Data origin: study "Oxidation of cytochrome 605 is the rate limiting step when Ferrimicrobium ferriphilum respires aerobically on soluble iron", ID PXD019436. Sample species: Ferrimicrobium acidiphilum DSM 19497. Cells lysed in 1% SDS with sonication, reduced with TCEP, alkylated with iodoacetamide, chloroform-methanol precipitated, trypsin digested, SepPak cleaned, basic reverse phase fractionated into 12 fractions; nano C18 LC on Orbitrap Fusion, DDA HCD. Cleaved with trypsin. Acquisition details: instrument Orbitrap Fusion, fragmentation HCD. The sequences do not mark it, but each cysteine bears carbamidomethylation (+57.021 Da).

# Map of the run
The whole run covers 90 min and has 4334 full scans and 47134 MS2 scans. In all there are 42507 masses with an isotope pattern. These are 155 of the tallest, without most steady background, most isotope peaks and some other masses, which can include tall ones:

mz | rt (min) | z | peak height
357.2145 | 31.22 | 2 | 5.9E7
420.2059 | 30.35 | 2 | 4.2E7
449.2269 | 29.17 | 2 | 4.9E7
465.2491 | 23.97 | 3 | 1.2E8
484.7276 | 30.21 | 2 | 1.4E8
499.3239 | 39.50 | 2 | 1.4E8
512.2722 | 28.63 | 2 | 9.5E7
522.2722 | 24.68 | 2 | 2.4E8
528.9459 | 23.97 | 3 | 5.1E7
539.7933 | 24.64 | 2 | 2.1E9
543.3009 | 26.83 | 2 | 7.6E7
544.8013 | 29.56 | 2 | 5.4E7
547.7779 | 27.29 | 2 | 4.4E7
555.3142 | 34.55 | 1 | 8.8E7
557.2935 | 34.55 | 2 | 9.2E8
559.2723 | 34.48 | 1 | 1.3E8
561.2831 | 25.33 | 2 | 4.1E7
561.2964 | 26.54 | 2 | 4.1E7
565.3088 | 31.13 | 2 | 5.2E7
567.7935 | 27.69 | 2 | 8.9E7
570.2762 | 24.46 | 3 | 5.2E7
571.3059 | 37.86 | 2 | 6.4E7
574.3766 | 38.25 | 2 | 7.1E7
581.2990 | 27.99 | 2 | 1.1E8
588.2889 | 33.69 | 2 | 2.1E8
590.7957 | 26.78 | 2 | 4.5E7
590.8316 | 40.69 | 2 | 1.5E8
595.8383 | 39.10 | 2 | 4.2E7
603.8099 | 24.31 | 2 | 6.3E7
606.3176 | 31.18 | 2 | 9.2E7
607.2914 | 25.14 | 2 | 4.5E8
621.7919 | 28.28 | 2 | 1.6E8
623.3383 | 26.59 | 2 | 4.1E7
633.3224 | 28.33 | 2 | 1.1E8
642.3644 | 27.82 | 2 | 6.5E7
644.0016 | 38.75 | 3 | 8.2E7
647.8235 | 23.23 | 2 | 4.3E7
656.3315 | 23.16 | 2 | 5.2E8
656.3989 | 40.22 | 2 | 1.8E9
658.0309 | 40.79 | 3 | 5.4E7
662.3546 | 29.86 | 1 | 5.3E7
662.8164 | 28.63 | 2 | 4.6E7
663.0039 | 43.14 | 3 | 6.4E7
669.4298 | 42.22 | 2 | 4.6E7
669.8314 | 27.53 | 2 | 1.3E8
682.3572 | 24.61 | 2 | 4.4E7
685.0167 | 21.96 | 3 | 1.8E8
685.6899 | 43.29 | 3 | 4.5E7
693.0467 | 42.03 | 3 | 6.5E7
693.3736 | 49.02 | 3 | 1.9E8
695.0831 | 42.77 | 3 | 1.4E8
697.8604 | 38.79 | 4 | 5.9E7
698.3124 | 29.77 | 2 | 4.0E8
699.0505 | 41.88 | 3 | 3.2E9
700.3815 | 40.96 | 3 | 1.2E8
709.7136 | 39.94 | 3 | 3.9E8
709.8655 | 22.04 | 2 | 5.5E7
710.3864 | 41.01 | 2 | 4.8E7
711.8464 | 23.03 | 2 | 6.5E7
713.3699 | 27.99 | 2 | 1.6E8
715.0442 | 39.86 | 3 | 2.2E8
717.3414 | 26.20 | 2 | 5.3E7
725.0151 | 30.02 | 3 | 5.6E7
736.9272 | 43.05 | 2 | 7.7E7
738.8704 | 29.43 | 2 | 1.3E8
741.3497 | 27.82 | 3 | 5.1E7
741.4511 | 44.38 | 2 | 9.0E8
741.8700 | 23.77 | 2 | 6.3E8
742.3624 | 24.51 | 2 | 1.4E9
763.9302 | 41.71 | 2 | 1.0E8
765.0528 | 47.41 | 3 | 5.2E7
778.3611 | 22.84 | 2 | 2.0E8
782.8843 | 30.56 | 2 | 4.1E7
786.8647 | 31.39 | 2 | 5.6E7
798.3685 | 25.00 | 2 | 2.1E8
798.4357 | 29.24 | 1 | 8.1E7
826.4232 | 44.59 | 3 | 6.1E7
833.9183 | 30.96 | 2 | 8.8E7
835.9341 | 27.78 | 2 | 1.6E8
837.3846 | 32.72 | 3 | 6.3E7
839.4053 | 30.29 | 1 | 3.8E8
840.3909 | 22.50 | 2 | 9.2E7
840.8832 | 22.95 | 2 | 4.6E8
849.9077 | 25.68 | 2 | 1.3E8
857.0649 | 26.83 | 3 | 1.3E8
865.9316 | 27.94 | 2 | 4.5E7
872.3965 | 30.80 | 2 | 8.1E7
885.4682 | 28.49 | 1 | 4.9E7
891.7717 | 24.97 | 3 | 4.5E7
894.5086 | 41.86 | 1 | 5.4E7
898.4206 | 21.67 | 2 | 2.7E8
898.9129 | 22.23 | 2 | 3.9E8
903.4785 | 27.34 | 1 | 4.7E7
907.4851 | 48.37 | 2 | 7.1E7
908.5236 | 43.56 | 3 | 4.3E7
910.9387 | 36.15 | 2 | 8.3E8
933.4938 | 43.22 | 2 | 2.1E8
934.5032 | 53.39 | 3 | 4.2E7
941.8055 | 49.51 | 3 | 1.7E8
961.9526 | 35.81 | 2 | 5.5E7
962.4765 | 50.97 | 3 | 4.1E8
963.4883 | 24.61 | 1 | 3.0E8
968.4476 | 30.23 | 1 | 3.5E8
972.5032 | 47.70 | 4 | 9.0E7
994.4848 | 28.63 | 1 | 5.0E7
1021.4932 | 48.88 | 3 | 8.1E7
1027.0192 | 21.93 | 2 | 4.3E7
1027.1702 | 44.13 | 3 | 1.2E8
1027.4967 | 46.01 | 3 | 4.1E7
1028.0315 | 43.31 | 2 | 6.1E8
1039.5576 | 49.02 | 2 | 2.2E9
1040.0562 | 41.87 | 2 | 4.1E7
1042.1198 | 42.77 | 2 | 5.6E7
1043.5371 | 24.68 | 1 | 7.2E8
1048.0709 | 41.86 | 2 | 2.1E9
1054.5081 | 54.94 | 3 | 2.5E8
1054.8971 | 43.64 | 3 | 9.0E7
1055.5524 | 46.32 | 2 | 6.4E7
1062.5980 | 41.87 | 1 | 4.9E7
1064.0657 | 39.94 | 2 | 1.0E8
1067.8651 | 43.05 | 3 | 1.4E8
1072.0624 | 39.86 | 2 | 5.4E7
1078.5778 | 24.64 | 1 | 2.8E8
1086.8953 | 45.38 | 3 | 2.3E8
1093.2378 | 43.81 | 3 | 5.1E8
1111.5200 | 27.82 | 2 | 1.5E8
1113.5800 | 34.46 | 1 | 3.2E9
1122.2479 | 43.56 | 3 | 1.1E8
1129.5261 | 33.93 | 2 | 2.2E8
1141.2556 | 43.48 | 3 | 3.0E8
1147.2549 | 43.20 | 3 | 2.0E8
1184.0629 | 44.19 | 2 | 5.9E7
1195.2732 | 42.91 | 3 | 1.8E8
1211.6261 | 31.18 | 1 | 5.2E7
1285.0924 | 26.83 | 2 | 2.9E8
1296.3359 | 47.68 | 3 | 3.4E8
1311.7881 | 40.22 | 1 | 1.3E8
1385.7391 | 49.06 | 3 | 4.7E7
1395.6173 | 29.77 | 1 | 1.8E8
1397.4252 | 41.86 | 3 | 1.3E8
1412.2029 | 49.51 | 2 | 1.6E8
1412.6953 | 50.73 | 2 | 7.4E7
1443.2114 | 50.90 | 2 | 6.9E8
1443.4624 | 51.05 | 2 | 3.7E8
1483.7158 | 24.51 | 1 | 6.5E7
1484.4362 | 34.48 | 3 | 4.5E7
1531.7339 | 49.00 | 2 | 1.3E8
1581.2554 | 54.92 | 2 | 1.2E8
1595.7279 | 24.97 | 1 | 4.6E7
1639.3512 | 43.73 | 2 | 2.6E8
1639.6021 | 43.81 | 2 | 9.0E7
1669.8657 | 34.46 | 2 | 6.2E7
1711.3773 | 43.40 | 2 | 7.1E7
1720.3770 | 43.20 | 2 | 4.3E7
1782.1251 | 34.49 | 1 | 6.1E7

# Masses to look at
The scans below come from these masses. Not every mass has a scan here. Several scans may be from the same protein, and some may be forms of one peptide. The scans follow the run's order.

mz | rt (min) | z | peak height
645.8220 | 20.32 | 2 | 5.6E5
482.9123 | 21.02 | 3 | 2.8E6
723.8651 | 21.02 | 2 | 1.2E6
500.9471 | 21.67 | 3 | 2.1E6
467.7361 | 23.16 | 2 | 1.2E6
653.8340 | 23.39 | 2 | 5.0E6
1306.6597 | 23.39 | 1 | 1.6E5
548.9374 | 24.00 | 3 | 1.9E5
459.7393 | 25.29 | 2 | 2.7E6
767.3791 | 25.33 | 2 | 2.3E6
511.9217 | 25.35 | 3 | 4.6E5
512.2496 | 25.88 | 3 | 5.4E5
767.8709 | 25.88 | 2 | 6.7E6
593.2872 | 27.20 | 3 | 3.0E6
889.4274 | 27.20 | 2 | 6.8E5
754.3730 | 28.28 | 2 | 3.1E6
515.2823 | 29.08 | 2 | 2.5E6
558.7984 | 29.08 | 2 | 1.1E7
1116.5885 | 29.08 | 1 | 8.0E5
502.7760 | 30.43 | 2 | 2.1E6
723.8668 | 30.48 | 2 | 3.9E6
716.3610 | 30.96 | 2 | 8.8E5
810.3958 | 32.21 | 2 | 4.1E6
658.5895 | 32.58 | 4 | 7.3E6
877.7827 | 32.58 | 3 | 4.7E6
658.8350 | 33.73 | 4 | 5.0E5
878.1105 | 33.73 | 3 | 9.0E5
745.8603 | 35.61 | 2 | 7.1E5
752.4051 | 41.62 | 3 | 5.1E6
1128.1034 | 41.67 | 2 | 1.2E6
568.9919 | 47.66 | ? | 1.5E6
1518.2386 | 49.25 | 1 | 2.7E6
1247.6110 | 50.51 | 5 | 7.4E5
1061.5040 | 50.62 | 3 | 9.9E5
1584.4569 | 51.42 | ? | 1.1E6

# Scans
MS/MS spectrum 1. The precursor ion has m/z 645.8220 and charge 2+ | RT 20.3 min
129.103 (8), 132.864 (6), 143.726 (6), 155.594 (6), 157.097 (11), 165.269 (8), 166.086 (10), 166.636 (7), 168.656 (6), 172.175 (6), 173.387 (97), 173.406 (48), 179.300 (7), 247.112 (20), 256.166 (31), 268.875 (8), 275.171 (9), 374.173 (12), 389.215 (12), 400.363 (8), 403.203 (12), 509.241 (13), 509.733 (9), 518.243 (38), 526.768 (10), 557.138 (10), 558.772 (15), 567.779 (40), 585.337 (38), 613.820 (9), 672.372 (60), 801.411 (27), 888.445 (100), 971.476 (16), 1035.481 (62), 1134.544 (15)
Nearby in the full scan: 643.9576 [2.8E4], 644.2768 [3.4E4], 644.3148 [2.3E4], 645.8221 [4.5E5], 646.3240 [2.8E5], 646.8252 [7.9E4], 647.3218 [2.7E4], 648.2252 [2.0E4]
Proposed peptide: GVVM[Oxidation]SESPVNQK
Est. probability: 99%
What each peak is: a2 129.103; b2 157.097; int. VM[Oxidation] 247.112; b3 256.166; y2 275.171; y3 389.215; b4 403.203; y9-H2O 2+ 509.241; y9-NH3 2+ 509.733; y9 2+ 518.243; y10-H2O 2+ 558.772; y10 2+ 567.779; y5 585.337; precursor-CH4SO 2+ 613.820; y6 672.372; y7 801.411; y8 888.445; y9-CH4SO 971.476; y9 1035.481; y10 1134.544

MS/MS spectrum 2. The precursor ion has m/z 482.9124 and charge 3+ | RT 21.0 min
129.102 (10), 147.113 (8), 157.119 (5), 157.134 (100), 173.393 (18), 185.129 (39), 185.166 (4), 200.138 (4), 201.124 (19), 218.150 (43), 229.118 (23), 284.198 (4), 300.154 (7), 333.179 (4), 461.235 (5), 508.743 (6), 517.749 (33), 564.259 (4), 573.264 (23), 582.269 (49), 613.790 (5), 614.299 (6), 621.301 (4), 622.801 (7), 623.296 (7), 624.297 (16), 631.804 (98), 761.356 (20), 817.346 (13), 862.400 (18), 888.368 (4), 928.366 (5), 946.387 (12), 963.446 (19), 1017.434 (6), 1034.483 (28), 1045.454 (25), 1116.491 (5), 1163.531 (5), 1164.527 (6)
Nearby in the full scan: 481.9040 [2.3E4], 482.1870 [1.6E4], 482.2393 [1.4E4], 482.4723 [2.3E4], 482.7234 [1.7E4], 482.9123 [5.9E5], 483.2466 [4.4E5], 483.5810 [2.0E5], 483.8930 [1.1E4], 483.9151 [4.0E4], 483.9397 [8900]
Proposed peptide: AIVEATTHYQDAK
Est. probability: 99%
What each peak is: y1-H2O 129.102; y1 147.113; a2 157.134; b2 185.129; y2-H2O 200.138; y2-NH3 201.124; y2 218.150; int. VE 229.118; b3 284.198; int. VEA 300.154; y3 333.179; y4 461.235; y9-H2O 2+ 508.743; y9 2+ 517.749; y10-H2O 2+ 573.264; y10 2+ 582.269; y11-H2O 2+ 622.801; y11-NH3 2+ 623.296; y5 624.297; y11 2+ 631.804; y6 761.356; y7 862.400; y8 963.446; y9 1034.483; y10 1163.531; y10 isotope 1164.527

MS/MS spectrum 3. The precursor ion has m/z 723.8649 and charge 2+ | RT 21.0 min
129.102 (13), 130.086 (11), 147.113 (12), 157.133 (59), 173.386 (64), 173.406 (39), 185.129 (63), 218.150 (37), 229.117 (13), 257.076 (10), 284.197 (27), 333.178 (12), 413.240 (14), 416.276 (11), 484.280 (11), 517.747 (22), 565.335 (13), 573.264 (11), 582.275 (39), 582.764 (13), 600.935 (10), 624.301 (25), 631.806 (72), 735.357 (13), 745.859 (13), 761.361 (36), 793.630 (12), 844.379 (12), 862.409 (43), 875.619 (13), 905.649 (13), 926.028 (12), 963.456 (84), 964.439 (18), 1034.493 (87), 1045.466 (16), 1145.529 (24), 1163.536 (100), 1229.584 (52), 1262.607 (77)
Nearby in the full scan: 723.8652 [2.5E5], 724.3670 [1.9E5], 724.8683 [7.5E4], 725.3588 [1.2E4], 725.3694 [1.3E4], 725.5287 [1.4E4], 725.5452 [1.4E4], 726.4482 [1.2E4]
Same neutral mass as scan 2, at another charge and at about the same time. The peaks in common include scan 2's y6, y7, y8, y9, y9 2+, y10, y10 2+ and y11 2+.
Proposed peptide: AIVEATTHYQDAK
Est. probability: 99%
What each peak is: y1-H2O 129.102; y1-NH3 130.086; y1 147.113; a2 157.133; b2 185.129; y2 218.150; int. VE 229.117; b3 284.197; y3 333.178; b4 413.240; b5 484.280; y9 2+ 517.747; y10-H2O 2+ 573.264; y10 2+ 582.275; y5 624.301; y11 2+ 631.806; y6 761.361; y7 862.409; y8 963.456; y9 1034.493; y10-H2O 1145.529; y10 1163.536; b11 1229.584; y11 1262.607

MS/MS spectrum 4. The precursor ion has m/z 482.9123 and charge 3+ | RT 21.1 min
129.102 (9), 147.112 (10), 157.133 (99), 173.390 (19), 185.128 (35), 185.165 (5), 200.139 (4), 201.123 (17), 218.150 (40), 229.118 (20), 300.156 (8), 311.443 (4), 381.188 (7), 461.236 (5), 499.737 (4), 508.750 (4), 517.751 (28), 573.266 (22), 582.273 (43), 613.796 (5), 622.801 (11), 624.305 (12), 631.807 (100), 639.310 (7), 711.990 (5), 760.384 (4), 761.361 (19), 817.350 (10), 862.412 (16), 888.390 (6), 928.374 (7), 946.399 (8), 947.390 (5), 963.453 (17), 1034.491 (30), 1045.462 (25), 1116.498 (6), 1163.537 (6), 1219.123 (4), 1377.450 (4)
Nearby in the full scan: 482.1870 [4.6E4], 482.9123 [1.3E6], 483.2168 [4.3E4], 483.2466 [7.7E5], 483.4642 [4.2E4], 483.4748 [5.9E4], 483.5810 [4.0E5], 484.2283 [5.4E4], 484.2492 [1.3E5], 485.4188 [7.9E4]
The same neutral mass as scan 3, in a different charge state and at about the same time. Shared peaks include scan 3's y6, y7, y8, y9, y9 2+, y10, y10 2+ and y11 2+.
Proposed peptide: AIVEATTHYQDAK
Est. probability: 99%
What each peak is: y1-H2O 129.102; y1 147.112; a2 157.133; b2 185.128; y2-H2O 200.139; y2-NH3 201.123; y2 218.150; int. VE 229.118; int. VEA 300.156; y6 2+ 381.188; y4 461.236; y9-H2O 2+ 508.750; y9 2+ 517.751; y10-H2O 2+ 573.266; y10 2+ 582.273; y11-H2O 2+ 622.801; y5 624.305; y11 2+ 631.807; y6 761.361; y7 862.412; y8 963.453; y9 1034.491; y10 1163.537

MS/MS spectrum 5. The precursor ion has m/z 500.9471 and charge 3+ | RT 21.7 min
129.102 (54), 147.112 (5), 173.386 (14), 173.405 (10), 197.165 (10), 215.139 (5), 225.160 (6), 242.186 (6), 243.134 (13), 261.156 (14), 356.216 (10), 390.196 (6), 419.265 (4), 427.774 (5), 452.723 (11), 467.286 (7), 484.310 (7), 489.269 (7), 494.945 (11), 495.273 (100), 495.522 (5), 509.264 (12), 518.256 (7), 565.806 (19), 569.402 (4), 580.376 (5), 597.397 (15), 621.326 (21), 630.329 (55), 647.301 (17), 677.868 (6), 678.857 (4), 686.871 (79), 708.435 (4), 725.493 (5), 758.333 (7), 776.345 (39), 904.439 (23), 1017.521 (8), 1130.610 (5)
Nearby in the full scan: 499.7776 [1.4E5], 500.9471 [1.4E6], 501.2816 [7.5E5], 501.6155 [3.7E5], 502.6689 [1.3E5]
Proposed peptide: KLELIKEEQEGGK
Est. probability: 99%
What each peak is: y1-H2O 129.102; y1 147.112; int. LE-CO 215.139; b2-NH3 225.160; b2 242.186; int. LE 243.134; y3 261.156; int. LEL 356.216; y4 390.196; b7 2+ 427.774; y8 2+ 452.723; b4-NH3 467.286; b4 484.310; precursor-H2O 3+ 494.945; precursor-NH3 3+ 495.273; y9 2+ 509.264; y5 518.256; y10 2+ 565.806; a5 569.402; b5-NH3 580.376; b5 597.397; y11-H2O 2+ 621.326; y11 2+ 630.329; y6 647.301; b12 2+ 677.868; y12 2+ 686.871; b6 725.493; y7-H2O 758.333; y7 776.345; y8 904.439; y9 1017.521; y10 1130.610

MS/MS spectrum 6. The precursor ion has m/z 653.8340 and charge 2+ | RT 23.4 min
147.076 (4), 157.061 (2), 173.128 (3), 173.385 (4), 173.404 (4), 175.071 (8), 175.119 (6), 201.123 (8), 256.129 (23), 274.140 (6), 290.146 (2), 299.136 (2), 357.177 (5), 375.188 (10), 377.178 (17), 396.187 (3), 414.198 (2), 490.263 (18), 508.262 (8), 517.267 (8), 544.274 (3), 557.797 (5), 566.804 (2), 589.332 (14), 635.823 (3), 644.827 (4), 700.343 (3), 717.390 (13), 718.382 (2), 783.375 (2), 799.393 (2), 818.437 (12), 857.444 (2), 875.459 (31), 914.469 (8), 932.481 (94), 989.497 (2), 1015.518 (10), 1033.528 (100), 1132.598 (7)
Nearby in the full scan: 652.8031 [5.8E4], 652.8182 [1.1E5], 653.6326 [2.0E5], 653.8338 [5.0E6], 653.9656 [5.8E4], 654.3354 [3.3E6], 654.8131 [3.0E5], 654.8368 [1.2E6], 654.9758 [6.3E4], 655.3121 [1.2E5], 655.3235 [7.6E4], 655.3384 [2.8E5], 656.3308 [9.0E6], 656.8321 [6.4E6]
Proposed peptide: SSVTGGTQVLSDR
Est. probability: 99%
What each peak is: a2 147.076; b2-H2O 157.061; int. VT-CO 173.128; b2 175.071; y1 175.119; int. VT 201.123; b3-H2O 256.129; b3 274.140; y2 290.146; b4-H2O 357.177; b4 375.188; y3 377.178; b5-H2O 414.198; y4 490.263; y10-H2O 2+ 508.262; y10 2+ 517.267; y11-H2O 2+ 557.797; y11 2+ 566.804; y5 589.332; precursor-H2O 2+ 644.827; y6 717.390; b9-H2O 799.393; y7 818.437; y8-H2O 857.444; y8 875.459; y9-H2O 914.469; y9 932.481; y10-H2O 1015.518; y10 1033.528; y11 1132.598

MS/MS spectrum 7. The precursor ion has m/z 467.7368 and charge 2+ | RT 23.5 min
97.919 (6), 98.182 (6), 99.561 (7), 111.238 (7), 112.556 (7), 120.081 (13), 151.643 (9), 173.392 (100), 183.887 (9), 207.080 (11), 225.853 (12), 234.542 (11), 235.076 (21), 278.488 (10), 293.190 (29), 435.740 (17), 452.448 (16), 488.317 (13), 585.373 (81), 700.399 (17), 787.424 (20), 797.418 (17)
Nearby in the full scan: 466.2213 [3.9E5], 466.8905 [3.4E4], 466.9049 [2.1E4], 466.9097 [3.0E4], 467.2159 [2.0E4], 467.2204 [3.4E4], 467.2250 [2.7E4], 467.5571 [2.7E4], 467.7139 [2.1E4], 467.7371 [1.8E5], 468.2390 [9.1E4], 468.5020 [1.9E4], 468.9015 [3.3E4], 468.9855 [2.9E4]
Proposed peptide: M[Oxidation]SDPSLIR
Est. probability: 99%
What each peak is: a2 207.080; b2 235.076; y5 2+ 293.190; precursor-CH4SO 2+ 435.740; y4 488.317; y5 585.373; y6 700.399; y7 787.424

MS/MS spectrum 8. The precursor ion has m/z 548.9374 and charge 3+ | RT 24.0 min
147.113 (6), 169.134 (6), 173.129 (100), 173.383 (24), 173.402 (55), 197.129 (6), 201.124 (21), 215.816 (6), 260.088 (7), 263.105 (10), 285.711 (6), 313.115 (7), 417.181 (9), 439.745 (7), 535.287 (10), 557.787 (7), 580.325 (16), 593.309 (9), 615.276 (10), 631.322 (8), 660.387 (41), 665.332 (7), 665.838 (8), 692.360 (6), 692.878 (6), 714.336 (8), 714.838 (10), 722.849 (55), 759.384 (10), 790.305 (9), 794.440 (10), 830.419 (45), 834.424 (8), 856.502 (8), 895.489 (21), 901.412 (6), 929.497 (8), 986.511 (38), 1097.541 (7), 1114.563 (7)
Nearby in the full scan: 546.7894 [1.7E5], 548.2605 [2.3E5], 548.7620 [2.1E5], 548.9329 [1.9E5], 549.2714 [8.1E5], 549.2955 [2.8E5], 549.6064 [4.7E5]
Proposed peptide: TVDGSAQGVAQAEFHK
Est. probability: 99%
What each peak is: y1 147.113; a2 173.129; b2 201.124; int. DGS 260.088; y10 2+ 557.787; y11 2+ 593.309; y5 631.322; y13 2+ 665.332; y13 2+ isotope 665.838; y14-NH3 2+ 714.336; y14-NH3 2+ isotope 714.838; y14 2+ 722.849; y6 759.384; y7 830.419; y8 929.497; y9 986.511; y10-NH3 1097.541; y10 1114.563

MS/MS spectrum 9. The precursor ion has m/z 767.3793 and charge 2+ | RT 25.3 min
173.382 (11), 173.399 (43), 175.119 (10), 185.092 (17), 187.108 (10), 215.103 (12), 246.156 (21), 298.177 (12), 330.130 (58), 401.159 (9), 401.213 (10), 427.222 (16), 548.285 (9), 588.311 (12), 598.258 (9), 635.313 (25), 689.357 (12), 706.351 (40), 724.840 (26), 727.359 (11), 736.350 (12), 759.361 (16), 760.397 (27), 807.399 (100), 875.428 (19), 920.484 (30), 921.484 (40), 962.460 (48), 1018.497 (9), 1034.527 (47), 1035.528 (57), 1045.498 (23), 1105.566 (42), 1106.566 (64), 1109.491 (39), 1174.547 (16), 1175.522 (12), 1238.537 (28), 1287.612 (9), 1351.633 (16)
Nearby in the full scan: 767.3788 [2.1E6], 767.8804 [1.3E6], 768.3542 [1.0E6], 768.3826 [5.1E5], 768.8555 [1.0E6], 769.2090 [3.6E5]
Proposed peptide: VDDVANLTASSASQR
Est. probability: 99%
What each peak is: y1 175.119; a2 187.108; b2 215.103; b3 330.130; y5 548.285; y6 635.313; y7 706.351; b7 727.359; y8 807.399; y9 920.484; y10 1034.527; y10 isotope 1035.528; y11 1105.566

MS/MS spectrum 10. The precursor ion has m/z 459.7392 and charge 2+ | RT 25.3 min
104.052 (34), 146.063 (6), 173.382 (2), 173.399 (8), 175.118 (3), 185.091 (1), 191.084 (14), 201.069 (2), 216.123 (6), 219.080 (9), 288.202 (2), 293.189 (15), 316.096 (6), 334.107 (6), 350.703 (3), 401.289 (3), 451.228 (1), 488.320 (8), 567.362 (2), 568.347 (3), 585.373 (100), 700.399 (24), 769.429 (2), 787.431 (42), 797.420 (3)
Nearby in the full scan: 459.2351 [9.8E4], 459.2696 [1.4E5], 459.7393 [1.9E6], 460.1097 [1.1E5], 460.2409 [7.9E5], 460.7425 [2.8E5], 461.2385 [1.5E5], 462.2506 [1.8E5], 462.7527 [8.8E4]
Compared with scan 7, this peptide measures about 16.00 Da lighter. Recurring here: scan 7's y4, y5, y5 2+, y6 and y7. Moved by the same mass: that scan's b2 to 219.080.
Proposed peptide: MSDPSLIR
Est. probability: 99%
What each peak is: imm M 104.052; y1 175.118; int. PS 185.091; a2 191.084; b2-H2O 201.069; b2 219.080; y2 288.202; y5 2+ 293.189; b3-H2O 316.096; b3 334.107; y6 2+ 350.703; y3 401.289; precursor-NH3 2+ 451.228; y4 488.320; y5-H2O 567.362; y5-NH3 568.347; y5 585.373; y6 700.399; y7 787.431

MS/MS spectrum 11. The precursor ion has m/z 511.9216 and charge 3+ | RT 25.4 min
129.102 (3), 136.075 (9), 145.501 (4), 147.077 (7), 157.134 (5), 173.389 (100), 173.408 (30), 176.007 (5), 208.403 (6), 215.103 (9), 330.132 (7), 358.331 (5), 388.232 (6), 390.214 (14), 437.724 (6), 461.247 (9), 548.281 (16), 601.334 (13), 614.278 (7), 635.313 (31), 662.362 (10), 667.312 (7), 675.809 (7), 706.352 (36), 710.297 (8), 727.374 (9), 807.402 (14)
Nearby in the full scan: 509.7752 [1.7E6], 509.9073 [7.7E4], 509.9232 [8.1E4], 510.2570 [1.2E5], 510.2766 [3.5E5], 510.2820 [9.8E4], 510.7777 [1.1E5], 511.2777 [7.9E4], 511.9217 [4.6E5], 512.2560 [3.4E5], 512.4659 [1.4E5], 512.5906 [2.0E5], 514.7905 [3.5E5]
The same neutral mass as scan 9, at another charge and at about the same time. The peaks in common include scan 9's b2, b3, b7, y5, y6, y7 and y8.
Proposed peptide: VDDVANLTASSASQR
Est. probability: 99%
What each peak is: b2 215.103; b3 330.132; y3 390.214; y4 461.247; y5 548.281; b6 614.278; y6 635.313; y7 706.352; b7 727.374; y8 807.402

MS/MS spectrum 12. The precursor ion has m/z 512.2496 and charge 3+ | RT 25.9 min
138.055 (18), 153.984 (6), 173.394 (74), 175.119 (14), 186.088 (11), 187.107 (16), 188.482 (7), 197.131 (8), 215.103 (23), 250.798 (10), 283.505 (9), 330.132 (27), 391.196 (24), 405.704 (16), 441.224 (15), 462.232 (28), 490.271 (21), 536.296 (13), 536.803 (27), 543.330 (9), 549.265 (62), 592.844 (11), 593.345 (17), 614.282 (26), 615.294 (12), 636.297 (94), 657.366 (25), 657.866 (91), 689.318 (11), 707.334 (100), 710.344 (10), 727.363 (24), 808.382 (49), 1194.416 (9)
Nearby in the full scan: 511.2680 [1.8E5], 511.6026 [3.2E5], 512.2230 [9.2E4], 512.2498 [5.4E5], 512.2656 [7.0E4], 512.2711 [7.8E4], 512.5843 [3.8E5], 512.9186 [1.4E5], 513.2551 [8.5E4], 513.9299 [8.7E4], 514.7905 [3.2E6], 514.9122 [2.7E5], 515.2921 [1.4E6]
Compared with scan 9, the neutral mass is about 0.98 Da heavier. Shared peaks include that scan's b2, b3, b7 and y1. Moved by the same mass: scan 9's y5 to 549.265, y6 to 636.297, y7 to 707.334, y8 to 808.382.
Proposed peptide: VDDVANLTASSASQ[Deamidated]R
Est. probability: 98%
What each peak is: y1 175.119; int. AN 186.088; a2 187.107; b2 215.103; b3 330.132; y3 391.196; y4 462.232; y5 549.265; b6 614.282; y6 636.297; y7-H2O 689.318; y7 707.334; b7-NH3 710.344; b7 727.363; y8 808.382

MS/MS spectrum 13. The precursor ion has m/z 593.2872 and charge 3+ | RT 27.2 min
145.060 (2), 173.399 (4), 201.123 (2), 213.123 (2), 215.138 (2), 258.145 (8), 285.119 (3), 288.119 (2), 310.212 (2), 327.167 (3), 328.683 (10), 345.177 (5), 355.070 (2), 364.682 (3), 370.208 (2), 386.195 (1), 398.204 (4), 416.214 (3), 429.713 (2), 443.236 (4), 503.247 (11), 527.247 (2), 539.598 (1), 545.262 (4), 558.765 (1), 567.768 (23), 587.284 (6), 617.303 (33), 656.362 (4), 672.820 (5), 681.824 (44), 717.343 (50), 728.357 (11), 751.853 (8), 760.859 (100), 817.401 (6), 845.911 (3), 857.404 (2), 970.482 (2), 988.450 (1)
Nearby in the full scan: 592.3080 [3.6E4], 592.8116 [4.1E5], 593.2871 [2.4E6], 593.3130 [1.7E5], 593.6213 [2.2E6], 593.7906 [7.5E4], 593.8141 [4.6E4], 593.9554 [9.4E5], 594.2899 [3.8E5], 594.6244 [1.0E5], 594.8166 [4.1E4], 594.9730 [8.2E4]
Proposed peptide: SGLSAQ[Deamidated]VEFSDGRPGGGR
Est. probability: 99%
What each peak is: b2 145.060; int. LS 201.123; b3 258.145; int. SAQ[Deamidated] 288.119; b4-H2O 327.167; y7 2+ 328.683; b4 345.177; y8 2+ 386.195; b5-H2O 398.204; b5 416.214; y9 2+ 429.713; y5 443.236; y10 2+ 503.247; b6-H2O 527.247; b6 545.262; y11-H2O 2+ 558.765; y11 2+ 567.768; precursor-H2O 3+ 587.284; y12 2+ 617.303; y7 656.362; y13-H2O 2+ 672.820; y13 2+ 681.824; y14 2+ 717.343; y15-H2O 2+ 751.853; y15 2+ 760.859; y16 2+ 817.401; y17 2+ 845.911

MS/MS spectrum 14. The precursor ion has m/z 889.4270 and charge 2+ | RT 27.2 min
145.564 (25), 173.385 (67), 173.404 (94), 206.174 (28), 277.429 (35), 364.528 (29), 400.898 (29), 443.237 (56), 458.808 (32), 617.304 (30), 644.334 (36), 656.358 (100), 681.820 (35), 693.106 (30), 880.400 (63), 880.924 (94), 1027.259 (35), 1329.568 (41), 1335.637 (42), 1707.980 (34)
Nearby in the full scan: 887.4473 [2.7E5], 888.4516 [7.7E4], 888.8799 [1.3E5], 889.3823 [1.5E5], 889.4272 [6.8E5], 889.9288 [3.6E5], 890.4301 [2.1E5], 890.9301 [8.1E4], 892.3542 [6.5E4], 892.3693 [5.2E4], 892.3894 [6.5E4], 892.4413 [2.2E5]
Same neutral mass as scan 13, in a different charge state and at about the same time. Recurring here: scan 13's y5, y7, y12 2+ and y13 2+.
Proposed peptide: SGLSAQ[Deamidated]VEFSDGRPGGGR
Est. probability: 90%
What each peak is: y5 443.237; y12 2+ 617.304; b7 644.334; y7 656.358; y13 2+ 681.820; precursor-NH3 2+ 880.924; b13 1335.637

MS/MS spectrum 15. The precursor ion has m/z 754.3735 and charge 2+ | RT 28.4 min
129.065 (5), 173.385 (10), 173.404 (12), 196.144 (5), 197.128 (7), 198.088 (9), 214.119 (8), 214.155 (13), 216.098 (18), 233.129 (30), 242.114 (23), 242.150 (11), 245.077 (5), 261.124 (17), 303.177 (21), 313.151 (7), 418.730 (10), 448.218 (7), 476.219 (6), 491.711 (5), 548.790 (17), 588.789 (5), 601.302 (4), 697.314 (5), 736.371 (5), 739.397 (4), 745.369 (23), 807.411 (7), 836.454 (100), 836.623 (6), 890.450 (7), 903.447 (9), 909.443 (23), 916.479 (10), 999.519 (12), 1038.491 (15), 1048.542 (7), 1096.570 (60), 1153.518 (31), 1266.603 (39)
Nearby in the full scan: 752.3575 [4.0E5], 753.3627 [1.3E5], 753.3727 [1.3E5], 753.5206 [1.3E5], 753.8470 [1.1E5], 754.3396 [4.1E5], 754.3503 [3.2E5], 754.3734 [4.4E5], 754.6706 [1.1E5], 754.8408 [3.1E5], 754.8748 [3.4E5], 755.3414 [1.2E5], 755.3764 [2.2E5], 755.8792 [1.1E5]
Proposed peptide: QIIDEYTQVDQR
Est. probability: 90%
What each peak is: a2 214.155; b2 242.150; y2 303.177; precursor-H2O 2+ 745.369; y7 909.443; y8 1038.491; y9 1153.518; y10 1266.603

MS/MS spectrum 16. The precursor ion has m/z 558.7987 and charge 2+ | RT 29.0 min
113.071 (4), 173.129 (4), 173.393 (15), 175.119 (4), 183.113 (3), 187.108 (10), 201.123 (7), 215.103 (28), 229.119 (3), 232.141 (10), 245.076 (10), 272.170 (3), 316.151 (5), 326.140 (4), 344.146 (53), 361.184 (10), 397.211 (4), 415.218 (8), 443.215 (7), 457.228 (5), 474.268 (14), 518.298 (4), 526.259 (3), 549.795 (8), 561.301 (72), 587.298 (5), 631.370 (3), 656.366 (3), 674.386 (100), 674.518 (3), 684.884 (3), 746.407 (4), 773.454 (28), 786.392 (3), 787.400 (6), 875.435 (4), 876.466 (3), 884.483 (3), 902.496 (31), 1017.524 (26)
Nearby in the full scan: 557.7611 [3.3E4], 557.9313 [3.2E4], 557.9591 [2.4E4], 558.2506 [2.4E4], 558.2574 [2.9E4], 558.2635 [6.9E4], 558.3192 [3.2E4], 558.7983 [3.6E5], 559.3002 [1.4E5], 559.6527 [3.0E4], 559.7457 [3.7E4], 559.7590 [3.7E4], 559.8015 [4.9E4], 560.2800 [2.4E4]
Proposed peptide: VDEVLSIEGR
Est. probability: 99%
What each peak is: int. LS-CO 173.129; y1 175.119; int. LS-H2O 183.113; a2 187.108; int. LS 201.123; b2 215.103; int. EV 229.119; y2 232.141; int. DE 245.076; a3 316.151; b3-H2O 326.140; b3 344.146; y3 361.184; a4 415.218; b4 443.215; int. DEVL 457.228; y4 474.268; precursor-H2O 2+ 549.795; y5 561.301; y6 674.386; y7 773.454; y8-H2O 884.483; y8 902.496; y9 1017.524

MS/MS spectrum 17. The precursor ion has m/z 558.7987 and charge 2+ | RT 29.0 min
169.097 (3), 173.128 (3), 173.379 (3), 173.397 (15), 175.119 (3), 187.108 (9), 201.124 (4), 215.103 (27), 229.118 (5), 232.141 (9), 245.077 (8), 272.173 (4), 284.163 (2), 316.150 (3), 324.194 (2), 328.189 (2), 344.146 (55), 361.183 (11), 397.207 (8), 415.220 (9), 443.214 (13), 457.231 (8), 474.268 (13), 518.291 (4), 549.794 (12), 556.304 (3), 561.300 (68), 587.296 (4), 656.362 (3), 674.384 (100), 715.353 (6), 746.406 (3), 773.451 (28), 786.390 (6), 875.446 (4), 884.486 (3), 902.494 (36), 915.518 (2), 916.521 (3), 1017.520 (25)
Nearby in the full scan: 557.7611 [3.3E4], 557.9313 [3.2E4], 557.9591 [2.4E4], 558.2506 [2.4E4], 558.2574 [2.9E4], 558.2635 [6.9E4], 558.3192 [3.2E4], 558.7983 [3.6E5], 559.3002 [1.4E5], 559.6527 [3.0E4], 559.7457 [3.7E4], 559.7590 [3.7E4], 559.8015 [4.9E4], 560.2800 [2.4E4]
Same precursor as scan 16 and at about the same time. The peaks in common include scan 16's y2, y3, y4, y5, y6, y7, y8 and y9.
Proposed peptide: VDEVLSIEGR
Est. probability: 99%
What each peak is: int. LS-CO 173.128; y1 175.119; a2 187.108; int. LS 201.124; b2 215.103; int. EV 229.118; y2 232.141; int. DE 245.077; a3 316.150; b3 344.146; y3 361.183; a4 415.220; b4 443.214; int. DEVL 457.231; y4 474.268; precursor-H2O 2+ 549.794; b5 556.304; y5 561.300; y6 674.384; y7 773.451; y8-H2O 884.486; y8 902.494; y9 1017.520

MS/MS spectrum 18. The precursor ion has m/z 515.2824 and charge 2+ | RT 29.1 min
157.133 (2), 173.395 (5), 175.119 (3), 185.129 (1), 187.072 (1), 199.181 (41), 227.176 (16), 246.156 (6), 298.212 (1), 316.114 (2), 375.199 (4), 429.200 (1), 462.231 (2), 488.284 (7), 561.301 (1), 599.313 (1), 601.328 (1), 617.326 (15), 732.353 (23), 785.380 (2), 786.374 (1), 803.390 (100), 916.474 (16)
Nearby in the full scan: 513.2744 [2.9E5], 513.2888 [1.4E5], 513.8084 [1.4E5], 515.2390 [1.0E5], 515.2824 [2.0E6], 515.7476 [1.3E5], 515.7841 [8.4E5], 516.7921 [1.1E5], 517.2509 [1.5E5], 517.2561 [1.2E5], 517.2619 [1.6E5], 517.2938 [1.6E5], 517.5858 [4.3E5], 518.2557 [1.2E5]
Proposed peptide: LLADELEAR
Est. probability: 99%
What each peak is: int. LA-CO 157.133; y1 175.119; int. LA 185.129; int. AD 187.072; a2 199.181; b2 227.176; y2 246.156; b3 298.212; int. ADE 316.114; y3 375.199; int. LADE 429.200; y4 488.284; y5-H2O 599.313; y5 617.326; y6 732.353; y7-H2O 785.380; y7 803.390; y8 916.474

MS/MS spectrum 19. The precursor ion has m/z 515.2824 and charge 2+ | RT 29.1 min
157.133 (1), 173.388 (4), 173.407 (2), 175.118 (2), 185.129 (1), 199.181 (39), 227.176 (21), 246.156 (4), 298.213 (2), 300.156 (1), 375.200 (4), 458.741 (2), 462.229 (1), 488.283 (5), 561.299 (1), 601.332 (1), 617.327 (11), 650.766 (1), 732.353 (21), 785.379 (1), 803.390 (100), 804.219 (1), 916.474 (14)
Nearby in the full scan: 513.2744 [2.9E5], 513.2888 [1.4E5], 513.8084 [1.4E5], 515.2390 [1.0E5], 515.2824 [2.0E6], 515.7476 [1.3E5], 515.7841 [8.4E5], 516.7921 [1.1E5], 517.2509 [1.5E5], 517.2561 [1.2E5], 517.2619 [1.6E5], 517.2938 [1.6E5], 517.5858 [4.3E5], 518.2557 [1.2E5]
Same precursor as scan 18 and at about the same time. Shared peaks include that scan's y1, y2, y3, y4, y5, y6, y7 and y8.
Proposed peptide: LLADELEAR
Est. probability: 99%
What each peak is: int. LA-CO 157.133; y1 175.118; int. LA 185.129; a2 199.181; b2 227.176; y2 246.156; b3 298.213; int. LAD 300.156; y3 375.200; y8 2+ 458.741; y4 488.283; y5 617.327; y6 732.353; y7-H2O 785.379; y7 803.390; y8 916.474

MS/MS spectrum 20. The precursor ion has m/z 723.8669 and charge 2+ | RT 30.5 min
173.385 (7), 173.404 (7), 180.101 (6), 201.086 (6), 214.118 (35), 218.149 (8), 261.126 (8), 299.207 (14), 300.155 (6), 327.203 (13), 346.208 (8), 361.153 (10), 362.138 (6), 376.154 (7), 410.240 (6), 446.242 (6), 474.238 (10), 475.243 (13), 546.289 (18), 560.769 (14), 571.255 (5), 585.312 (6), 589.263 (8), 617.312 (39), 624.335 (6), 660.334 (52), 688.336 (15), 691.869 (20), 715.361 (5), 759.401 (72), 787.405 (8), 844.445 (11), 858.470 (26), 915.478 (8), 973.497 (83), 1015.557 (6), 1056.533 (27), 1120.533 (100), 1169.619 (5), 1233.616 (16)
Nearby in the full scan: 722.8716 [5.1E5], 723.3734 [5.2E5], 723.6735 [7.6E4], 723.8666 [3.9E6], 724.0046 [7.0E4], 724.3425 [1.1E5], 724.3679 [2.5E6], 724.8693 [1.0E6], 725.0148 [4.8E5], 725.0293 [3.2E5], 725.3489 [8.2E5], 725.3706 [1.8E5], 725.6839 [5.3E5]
Proposed peptide: GGVIM[Oxidation]DVVNAEQAK
Est. probability: 99%
What each peak is: int. AE 201.086; b3 214.118; y2 218.149; int. IM[Oxidation] 261.126; a4 299.207; b4 327.203; y3 346.208; int. M[Oxidation]DV 362.138; int. IM[Oxidation]D 376.154; b5-CH4SO 410.240; a5 446.242; b5 474.238; y5 546.289; y10 2+ 560.769; b6-H2O 571.255; y11-CH4SO 2+ 585.312; b6 589.263; y11 2+ 617.312; b7-CH4SO 624.335; y6 660.334; b7 688.336; precursor-CH4SO 2+ 691.869; precursor-NH3 2+ 715.361; y7 759.401; b8 787.405; y8 858.470; y9 973.497; y10-CH4SO 1056.533; y10 1120.533; y11-CH4SO 1169.619; y11 1233.616

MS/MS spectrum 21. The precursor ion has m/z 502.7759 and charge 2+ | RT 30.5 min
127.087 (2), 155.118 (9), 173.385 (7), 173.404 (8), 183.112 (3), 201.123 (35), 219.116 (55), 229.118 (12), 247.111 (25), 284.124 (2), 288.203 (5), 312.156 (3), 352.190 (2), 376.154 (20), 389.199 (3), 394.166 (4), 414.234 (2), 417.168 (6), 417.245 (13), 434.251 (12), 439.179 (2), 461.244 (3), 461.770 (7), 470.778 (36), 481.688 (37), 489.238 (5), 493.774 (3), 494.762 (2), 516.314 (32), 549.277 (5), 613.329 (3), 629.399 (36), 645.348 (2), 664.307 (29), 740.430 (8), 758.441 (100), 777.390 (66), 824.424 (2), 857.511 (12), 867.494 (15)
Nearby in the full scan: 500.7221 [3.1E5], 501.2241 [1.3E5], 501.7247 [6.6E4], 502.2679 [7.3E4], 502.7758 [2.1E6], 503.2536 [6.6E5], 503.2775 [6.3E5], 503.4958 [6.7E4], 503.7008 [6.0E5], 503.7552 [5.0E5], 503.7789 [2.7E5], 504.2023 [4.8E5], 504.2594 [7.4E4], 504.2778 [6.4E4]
Proposed peptide: M[Oxidation]VEIVERL
Est. probability: 99%
What each peak is: b2-CH4SO 183.112; int. VE-CO 201.123; a2 219.116; int. VE 229.118; b2 247.111; y2 288.203; b3-CH4SO 312.156; b3 376.154; y3 417.245; a4 461.244; precursor-CH4SO 2+ 470.778; b4 489.238; precursor-H2O 2+ 493.774; y4 516.314; y5 629.399; y6-H2O 740.430; y6 758.441; y7 857.511

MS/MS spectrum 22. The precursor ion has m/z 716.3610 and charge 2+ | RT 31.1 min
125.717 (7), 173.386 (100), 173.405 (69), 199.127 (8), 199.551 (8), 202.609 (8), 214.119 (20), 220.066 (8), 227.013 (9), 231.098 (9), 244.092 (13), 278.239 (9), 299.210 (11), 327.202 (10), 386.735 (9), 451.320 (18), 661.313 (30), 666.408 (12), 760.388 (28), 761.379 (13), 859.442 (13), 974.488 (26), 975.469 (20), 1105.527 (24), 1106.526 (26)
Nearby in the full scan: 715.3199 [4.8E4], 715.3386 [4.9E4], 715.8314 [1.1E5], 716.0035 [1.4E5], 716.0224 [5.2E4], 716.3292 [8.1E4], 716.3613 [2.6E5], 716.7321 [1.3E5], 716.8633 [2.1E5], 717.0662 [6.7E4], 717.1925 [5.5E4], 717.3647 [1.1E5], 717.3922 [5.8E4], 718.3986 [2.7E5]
Proposed peptide: GGVIMDVVNAEQ[Deamidated]AK
Est. probability: 45%
Runners-up: GGVIMDVVN[Deamidated]AEQAK 40%; something unlisted 15%
What each peak is (best match): b3 214.119; a4 299.210; b4 327.202; y6 661.313; y7 760.388; y8 859.442; y9 974.488; y10 1105.527; y10 isotope 1106.526

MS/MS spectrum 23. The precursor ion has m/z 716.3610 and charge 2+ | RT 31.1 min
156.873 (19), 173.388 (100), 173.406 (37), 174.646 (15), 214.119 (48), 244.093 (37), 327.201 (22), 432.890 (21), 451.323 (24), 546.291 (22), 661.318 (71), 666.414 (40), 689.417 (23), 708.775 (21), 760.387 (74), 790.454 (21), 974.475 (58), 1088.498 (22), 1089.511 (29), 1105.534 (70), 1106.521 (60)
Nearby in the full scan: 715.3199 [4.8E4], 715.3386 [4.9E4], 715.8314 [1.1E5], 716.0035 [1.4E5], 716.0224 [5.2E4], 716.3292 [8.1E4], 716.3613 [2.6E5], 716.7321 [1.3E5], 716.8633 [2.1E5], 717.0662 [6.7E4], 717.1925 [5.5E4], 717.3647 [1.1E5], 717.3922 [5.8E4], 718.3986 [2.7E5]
Relative to scan 20, the neutral mass is about 15.01 Da lighter. Shared peaks include that scan's b3, b4 and y5. Shifted by that mass: scan 20's y10 to 1105.534.
Proposed peptide: GGVIMDVVN[Deamidated]AEQAK
Est. probability: 85%
Runners-up: something unlisted 15%
What each peak is: b3 214.119; b4 327.201; y5 546.291; y6 661.318; y7 760.387; y9 974.475; y10-NH3 1088.498; y10-NH3 isotope 1089.511; y10 1105.534

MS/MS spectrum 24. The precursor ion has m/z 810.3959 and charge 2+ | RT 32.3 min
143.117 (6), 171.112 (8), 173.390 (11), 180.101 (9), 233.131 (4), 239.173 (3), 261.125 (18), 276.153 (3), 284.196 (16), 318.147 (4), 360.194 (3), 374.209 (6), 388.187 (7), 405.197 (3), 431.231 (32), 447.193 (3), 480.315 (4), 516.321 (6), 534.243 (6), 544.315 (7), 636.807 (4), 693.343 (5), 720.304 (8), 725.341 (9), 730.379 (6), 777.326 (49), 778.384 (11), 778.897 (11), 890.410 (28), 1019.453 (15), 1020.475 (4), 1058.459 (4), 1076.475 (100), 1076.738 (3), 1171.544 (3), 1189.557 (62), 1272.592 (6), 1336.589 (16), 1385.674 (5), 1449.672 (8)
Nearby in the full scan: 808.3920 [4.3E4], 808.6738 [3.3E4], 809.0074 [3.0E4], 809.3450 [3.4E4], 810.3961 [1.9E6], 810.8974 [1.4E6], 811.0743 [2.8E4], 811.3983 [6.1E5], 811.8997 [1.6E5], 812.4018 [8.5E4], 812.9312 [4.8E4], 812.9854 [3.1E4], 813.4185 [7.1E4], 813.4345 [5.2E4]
Proposed peptide: AVLM[Oxidation]IGEIGGEEEEK
Est. probability: 99%
What each peak is: a2 143.117; b2 171.112; int. LM[Oxidation]-CO 233.131; int. LM[Oxidation] 261.125; y2 276.153; b3 284.196; int. M[Oxidation]IG 318.147; int. VLM[Oxidation] 360.194; int. LM[Oxidation]I 374.209; y3 405.197; b4 431.231; int. M[Oxidation]IGE 447.193; b5-CH4SO 480.315; a5 516.321; y4 534.243; b5 544.315; y13-CH4SO 2+ 693.343; y6 720.304; y13 2+ 725.341; b7 730.379; y7 777.326; y8 890.410; y9 1019.453; y10-H2O 1058.459; y10 1076.475; y11-H2O 1171.544; y11 1189.557; y12-CH4SO 1272.592; y12 1336.589; y13-CH4SO 1385.674; y13 1449.672

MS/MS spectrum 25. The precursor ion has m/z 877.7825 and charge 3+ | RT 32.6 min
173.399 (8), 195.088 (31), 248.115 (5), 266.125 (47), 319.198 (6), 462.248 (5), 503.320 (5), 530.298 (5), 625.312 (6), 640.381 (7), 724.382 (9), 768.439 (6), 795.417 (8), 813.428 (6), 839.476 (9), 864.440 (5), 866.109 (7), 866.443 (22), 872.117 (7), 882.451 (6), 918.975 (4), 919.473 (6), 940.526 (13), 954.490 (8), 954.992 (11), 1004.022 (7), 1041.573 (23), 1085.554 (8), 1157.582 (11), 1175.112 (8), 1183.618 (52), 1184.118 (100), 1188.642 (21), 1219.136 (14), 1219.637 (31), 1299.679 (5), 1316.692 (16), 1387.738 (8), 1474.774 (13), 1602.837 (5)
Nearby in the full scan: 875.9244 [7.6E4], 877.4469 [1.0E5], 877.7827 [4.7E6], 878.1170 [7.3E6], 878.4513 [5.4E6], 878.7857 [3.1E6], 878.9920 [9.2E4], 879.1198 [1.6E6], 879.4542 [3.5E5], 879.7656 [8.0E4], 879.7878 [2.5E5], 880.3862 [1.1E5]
Proposed peptide: GHAPVYVASFQSAQFTTAQHALTAK
Est. probability: 99%
What each peak is: b2 195.088; b3-H2O 248.115; b3 266.125; y3 319.198; b5 462.248; y5 503.320; int. PVYVA 530.298; b6 625.312; y6 640.381; b7 724.382; y7 768.439; b8 795.417; y8 839.476; b9-H2O 864.440; y16-H2O 2+ 866.443; precursor-NH3 3+ 872.117; b9 882.451; y17 2+ 918.975; y17 2+ isotope 919.473; y9 940.526; y18 2+ 954.490; y18 2+ isotope 954.992; y19 2+ 1004.022; y10 1041.573; y20 2+ 1085.554; b11 1157.582; y22-NH3 2+ 1175.112; y22 2+ 1183.618; y22 2+ isotope 1184.118; y11 1188.642; y23 2+ 1219.136; y23 2+ isotope 1219.637; y12-NH3 1299.679; y12 1316.692; y13 1387.738; y14 1474.774; y15 1602.837

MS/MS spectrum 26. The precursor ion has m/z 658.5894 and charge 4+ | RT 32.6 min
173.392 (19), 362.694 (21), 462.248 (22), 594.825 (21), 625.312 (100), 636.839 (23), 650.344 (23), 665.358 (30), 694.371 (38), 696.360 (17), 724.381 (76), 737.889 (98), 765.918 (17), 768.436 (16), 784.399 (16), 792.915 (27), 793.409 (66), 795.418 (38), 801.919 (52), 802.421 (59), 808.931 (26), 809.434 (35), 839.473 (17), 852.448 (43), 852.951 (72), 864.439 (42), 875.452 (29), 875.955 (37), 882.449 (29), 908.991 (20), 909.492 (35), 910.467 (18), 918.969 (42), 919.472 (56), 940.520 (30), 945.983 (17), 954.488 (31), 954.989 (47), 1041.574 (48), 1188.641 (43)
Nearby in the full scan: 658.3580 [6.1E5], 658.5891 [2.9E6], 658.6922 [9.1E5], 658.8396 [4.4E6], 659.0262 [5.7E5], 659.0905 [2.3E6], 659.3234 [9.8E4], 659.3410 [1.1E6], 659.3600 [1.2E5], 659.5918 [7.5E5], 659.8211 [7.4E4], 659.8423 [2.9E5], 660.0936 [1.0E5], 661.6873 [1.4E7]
The same neutral mass as scan 25, in a different charge state and at about the same time. Shared peaks include that scan's b9, y7, y8, y9, y10, y11, y17 2+ and y18 2+.
Proposed peptide: GHAPVYVASFQSAQFTTAQHALTAK
Est. probability: 99%
What each peak is: b7 2+ 362.694; b5 462.248; y11 2+ 594.825; b6 625.312; y12-NH3 2+ 650.344; y13 2+ 694.371; b7 724.381; y14 2+ 737.889; y7 768.436; y15-H2O 2+ 792.915; y15-NH3 2+ 793.409; b8 795.418; y15 2+ 801.919; y15 2+ isotope 802.421; y8 839.473; b9-H2O 864.439; y16 2+ 875.452; y16 2+ isotope 875.955; b9 882.449; y17 2+ 918.969; y17 2+ isotope 919.472; y9 940.520; y18-NH3 2+ 945.983; y18 2+ 954.488; y18 2+ isotope 954.989; y10 1041.574; y11 1188.641

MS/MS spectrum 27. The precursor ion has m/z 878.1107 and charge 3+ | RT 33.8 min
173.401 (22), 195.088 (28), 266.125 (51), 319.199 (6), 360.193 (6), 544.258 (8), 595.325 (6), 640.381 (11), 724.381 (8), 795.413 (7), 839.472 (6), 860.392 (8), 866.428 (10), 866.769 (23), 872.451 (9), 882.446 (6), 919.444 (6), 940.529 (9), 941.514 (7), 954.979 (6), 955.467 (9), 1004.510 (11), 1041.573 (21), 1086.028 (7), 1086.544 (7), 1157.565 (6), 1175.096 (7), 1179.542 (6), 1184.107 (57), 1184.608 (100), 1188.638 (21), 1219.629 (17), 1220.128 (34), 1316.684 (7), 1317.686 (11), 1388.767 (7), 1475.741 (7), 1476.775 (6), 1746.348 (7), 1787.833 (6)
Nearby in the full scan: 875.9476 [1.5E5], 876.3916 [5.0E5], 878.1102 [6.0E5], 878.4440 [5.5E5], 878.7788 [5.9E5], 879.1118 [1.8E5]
Relative to scan 26, this peptide measures about 0.98 Da heavier. Shared peaks include that scan's b7, b8, b9, y8, y9, y10 and y11. Moved by the same mass, divided by the ion's charge: that scan's y17 2+ to 919.444, y18 2+ to 954.979.
Proposed peptide: GHAPVYVASFQSAQ[Deamidated]FTTAQHALTAK
Est. probability: 95%
What each peak is: b2 195.088; b3 266.125; y3 319.199; int. PVY 360.193; y6 640.381; b7 724.381; b8 795.413; y8 839.472; precursor-NH3 3+ 872.451; b9 882.446; y17 2+ 919.444; y9 940.529; y18 2+ 954.979; y19 2+ 1004.510; y10 1041.573; y20 2+ 1086.028; b11 1157.565; y22-H2O 2+ 1175.096; y22 2+ 1184.107; y22 2+ isotope 1184.608; y11 1188.638; y23 2+ 1219.629; y23 2+ isotope 1220.128; y12 1317.686; y14 1475.741

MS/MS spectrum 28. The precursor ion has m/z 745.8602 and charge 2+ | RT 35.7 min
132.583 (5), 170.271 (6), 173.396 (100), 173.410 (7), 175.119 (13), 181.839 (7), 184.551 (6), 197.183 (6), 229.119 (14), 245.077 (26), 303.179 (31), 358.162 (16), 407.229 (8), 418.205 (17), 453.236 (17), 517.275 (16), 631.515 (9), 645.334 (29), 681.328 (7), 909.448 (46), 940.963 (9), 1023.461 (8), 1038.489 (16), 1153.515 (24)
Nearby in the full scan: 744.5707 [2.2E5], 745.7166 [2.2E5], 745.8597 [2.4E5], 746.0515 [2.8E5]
Against scan 15, the neutral mass is about 17.03 Da lighter. Shared peaks include scan 15's y2, y7, y8 and y9.
Proposed peptide: [Gln->pyro-Glu]-QIIDEYTQVDQR
Est. probability: 99%
What each peak is: y1 175.119; int. ID 229.119; int. DE 245.077; y2 303.179; int. IDE 358.162; y3 418.205; b4 453.236; y4 517.275; y5 645.334; y7 909.448; y8 1038.489; y9 1153.515

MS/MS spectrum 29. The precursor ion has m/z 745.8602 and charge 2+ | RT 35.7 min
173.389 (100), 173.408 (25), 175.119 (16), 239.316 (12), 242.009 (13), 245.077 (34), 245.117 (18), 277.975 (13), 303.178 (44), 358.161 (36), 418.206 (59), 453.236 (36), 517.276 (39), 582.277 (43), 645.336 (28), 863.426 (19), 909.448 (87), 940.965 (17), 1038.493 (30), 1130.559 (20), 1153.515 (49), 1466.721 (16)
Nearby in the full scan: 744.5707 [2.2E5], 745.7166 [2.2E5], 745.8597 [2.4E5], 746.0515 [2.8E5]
Same precursor as scan 28 and at about the same time. Recurring here: that scan's y1, y2, y3, y4, y5, y7, y8 and y9.
Proposed peptide: [Gln->pyro-Glu]-QIIDEYTQVDQR
Est. probability: 99%
What each peak is: y1 175.119; int. DE 245.077; y2 303.178; int. IDE 358.161; y3 418.206; b4 453.236; y4 517.276; b5 582.277; y5 645.336; y7 909.448; y8 1038.493; y9 1153.515

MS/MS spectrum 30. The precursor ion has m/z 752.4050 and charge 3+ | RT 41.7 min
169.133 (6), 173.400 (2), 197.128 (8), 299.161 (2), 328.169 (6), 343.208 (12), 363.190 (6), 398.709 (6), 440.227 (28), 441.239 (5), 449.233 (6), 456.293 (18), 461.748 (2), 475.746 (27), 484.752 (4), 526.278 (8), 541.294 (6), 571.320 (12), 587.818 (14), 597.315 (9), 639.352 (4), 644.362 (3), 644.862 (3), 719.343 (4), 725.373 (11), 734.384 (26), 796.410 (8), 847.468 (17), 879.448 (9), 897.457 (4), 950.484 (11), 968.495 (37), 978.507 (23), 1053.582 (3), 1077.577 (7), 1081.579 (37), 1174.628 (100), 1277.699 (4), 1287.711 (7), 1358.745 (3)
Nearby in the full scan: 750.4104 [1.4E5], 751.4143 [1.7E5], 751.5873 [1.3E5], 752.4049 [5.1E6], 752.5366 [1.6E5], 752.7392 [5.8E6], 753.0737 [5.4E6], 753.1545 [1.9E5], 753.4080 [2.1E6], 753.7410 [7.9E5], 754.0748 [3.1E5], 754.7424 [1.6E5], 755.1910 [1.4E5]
Proposed peptide: HFGAIAQATALPVMLYDIPAR
Est. probability: 99%
What each peak is: int. PV-CO 169.133; int. PV 197.128; b6 2+ 299.161; int. PVM 328.169; y3 343.208; b7 2+ 363.190; b8 2+ 398.709; b9-H2O 2+ 440.227; b9 2+ 449.233; y4 456.293; b10-H2O 2+ 475.746; b10 2+ 484.752; b5 526.278; b11 2+ 541.294; y5 571.320; y10 2+ 587.818; b6 597.315; b13 2+ 639.352; y11 2+ 644.362; y11 2+ isotope 644.862; int. PVMLYD 719.343; b7 725.373; y6 734.384; b8 796.410; y7 847.468; b9-H2O 879.448; b9 897.457; b10-H2O 950.484; b10 968.495; y8 978.507; a11 1053.582; y9 1077.577; b11 1081.579; y10 1174.628; b13 1277.699; y11 1287.711; y12 1358.745

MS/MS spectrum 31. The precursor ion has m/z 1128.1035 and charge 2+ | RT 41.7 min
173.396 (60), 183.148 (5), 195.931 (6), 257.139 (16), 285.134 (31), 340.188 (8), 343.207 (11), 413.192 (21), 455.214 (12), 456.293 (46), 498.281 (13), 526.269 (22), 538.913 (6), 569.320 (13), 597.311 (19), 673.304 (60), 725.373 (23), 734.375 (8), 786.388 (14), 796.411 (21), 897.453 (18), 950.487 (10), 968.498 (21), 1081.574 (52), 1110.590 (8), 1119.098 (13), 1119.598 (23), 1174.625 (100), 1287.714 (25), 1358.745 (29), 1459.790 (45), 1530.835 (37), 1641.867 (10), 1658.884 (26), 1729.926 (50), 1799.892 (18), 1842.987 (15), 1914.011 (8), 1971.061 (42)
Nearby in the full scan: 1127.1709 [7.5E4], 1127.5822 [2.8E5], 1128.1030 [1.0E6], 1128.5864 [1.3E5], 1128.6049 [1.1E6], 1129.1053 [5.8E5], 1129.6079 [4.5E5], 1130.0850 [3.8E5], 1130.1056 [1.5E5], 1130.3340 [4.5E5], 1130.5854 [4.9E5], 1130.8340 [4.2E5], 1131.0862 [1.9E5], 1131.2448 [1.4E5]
Same neutral mass as scan 30, in a different charge state and at about the same time. Recurring here: scan 30's b10, b11, y3, y4, y6, y10, y11 and y12.
Proposed peptide: HFGAIAQATALPVMLYDIPAR
Est. probability: 99%
What each peak is: a2 257.139; b2 285.134; y3 343.207; b4 413.192; y4 456.293; a5 498.281; b5 526.269; a6 569.320; b6 597.311; b7 725.373; y6 734.375; b8 796.411; b9 897.453; b10-H2O 950.487; b10 968.498; b11 1081.574; precursor-H2O 2+ 1119.098; precursor-NH3 2+ 1119.598; y10 1174.625; y11 1287.714; y12 1358.745; y13 1459.790; y14 1530.835; y15-NH3 1641.867; y15 1658.884; y16 1729.926; b17 1799.892; y17 1842.987; y19 1971.061

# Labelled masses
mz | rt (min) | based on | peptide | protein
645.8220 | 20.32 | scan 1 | GVVM[Oxidation]SESPVNQK | spk1
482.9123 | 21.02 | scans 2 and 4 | AIVEATTHYQDAK | pdxS
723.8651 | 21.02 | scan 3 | AIVEATTHYQDAK | pdxS
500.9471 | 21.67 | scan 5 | KLELIKEEQEGGK | kdpB2
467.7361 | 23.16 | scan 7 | M[Oxidation]SDPSLIR | pdxS
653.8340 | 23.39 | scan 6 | SSVTGGTQVLSDR | kdpB2
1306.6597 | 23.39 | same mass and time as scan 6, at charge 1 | SSVTGGTQVLSDR | kdpB2
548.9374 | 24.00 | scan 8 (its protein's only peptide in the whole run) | TVDGSAQGVAQAEFHK | osmC (rests on one peptide)
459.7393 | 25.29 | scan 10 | MSDPSLIR | pdxS
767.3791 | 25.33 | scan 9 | VDDVANLTASSASQR | spk1
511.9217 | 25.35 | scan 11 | VDDVANLTASSASQR | spk1
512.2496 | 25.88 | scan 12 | VDDVANLTASSASQ[Deamidated]R | spk1
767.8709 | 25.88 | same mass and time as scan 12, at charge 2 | VDDVANLTASSASQ[Deamidated]R | spk1
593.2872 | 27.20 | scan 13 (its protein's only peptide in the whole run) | SGLSAQ[Deamidated]VEFSDGRPGGGR | Uncharacterized protein (A0A0D8FVL6) (rests on one peptide)
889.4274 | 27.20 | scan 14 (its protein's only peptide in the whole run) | SGLSAQ[Deamidated]VEFSDGRPGGGR | Uncharacterized protein (A0A0D8FVL6) (rests on one peptide)
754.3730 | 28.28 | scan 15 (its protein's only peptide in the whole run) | QIIDEYTQVDQR | hyaD2 (rests on one peptide)
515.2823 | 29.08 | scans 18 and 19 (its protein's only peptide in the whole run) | LLADELEAR | ispE (rests on one peptide)
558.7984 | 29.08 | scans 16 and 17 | VDEVLSIEGR | Acyl-coenzyme A thioesterase THEM4 (A0A0D8FYJ2)
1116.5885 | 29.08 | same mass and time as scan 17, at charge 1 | VDEVLSIEGR | Acyl-coenzyme A thioesterase THEM4 (A0A0D8FYJ2)
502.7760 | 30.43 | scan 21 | M[Oxidation]VEIVERL | sucD
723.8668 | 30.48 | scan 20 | GGVIM[Oxidation]DVVNAEQAK | pdxS
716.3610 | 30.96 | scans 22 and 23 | GGVIMDVVN[Deamidated]AEQAK | pdxS
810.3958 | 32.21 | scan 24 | AVLM[Oxidation]IGEIGGEEEEK | sucD
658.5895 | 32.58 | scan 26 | GHAPVYVASFQSAQFTTAQHALTAK | spk1
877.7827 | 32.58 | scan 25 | GHAPVYVASFQSAQFTTAQHALTAK | spk1
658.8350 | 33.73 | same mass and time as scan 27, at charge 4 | GHAPVYVASFQSAQ[Deamidated]FTTAQHALTAK | spk1
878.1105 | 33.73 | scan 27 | GHAPVYVASFQSAQ[Deamidated]FTTAQHALTAK | spk1
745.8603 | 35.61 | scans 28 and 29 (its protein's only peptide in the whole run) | [Gln->pyro-Glu]-QIIDEYTQVDQR | hyaD2 (rests on one peptide)
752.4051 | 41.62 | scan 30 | HFGAIAQATALPVMLYDIPAR | dapA1
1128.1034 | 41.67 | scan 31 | HFGAIAQATALPVMLYDIPAR | dapA1
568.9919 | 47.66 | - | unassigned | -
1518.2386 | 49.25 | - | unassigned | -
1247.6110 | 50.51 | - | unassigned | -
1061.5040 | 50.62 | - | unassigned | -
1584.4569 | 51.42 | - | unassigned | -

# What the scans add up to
- Scans 1, 9, 11, 12, 25, 26 and 27: 3 peptides of non-specific serine/threonine protein kinase (spk1, A0A0D8FWM5). These scans cover residues 379-393, 441-465 and 482-493 of its 637 residues.
- Scans 2, 3, 4, 7, 10, 20, 22 and 23: 3 peptides of Pyridoxal 5'-phosphate synthase subunit PdxS (pdxS, A0A0D8FYU8). These scans cover residues 21-34, 63-70 and 253-265 of its 295 residues.
- Scans 5 and 6: 2 peptides of Potassium-transporting ATPase ATP-binding subunit (kdpB2, A0A0D8FT20). These scans cover residues 172-184 and 496-508 of its 679 residues.
- Scans 21 and 24: 2 peptides of Succinate--CoA ligase [ADP-forming] subunit alpha (sucD, A0A0D8FSZ0). These scans cover residues 206-220 and 287-294 of its 294 residues.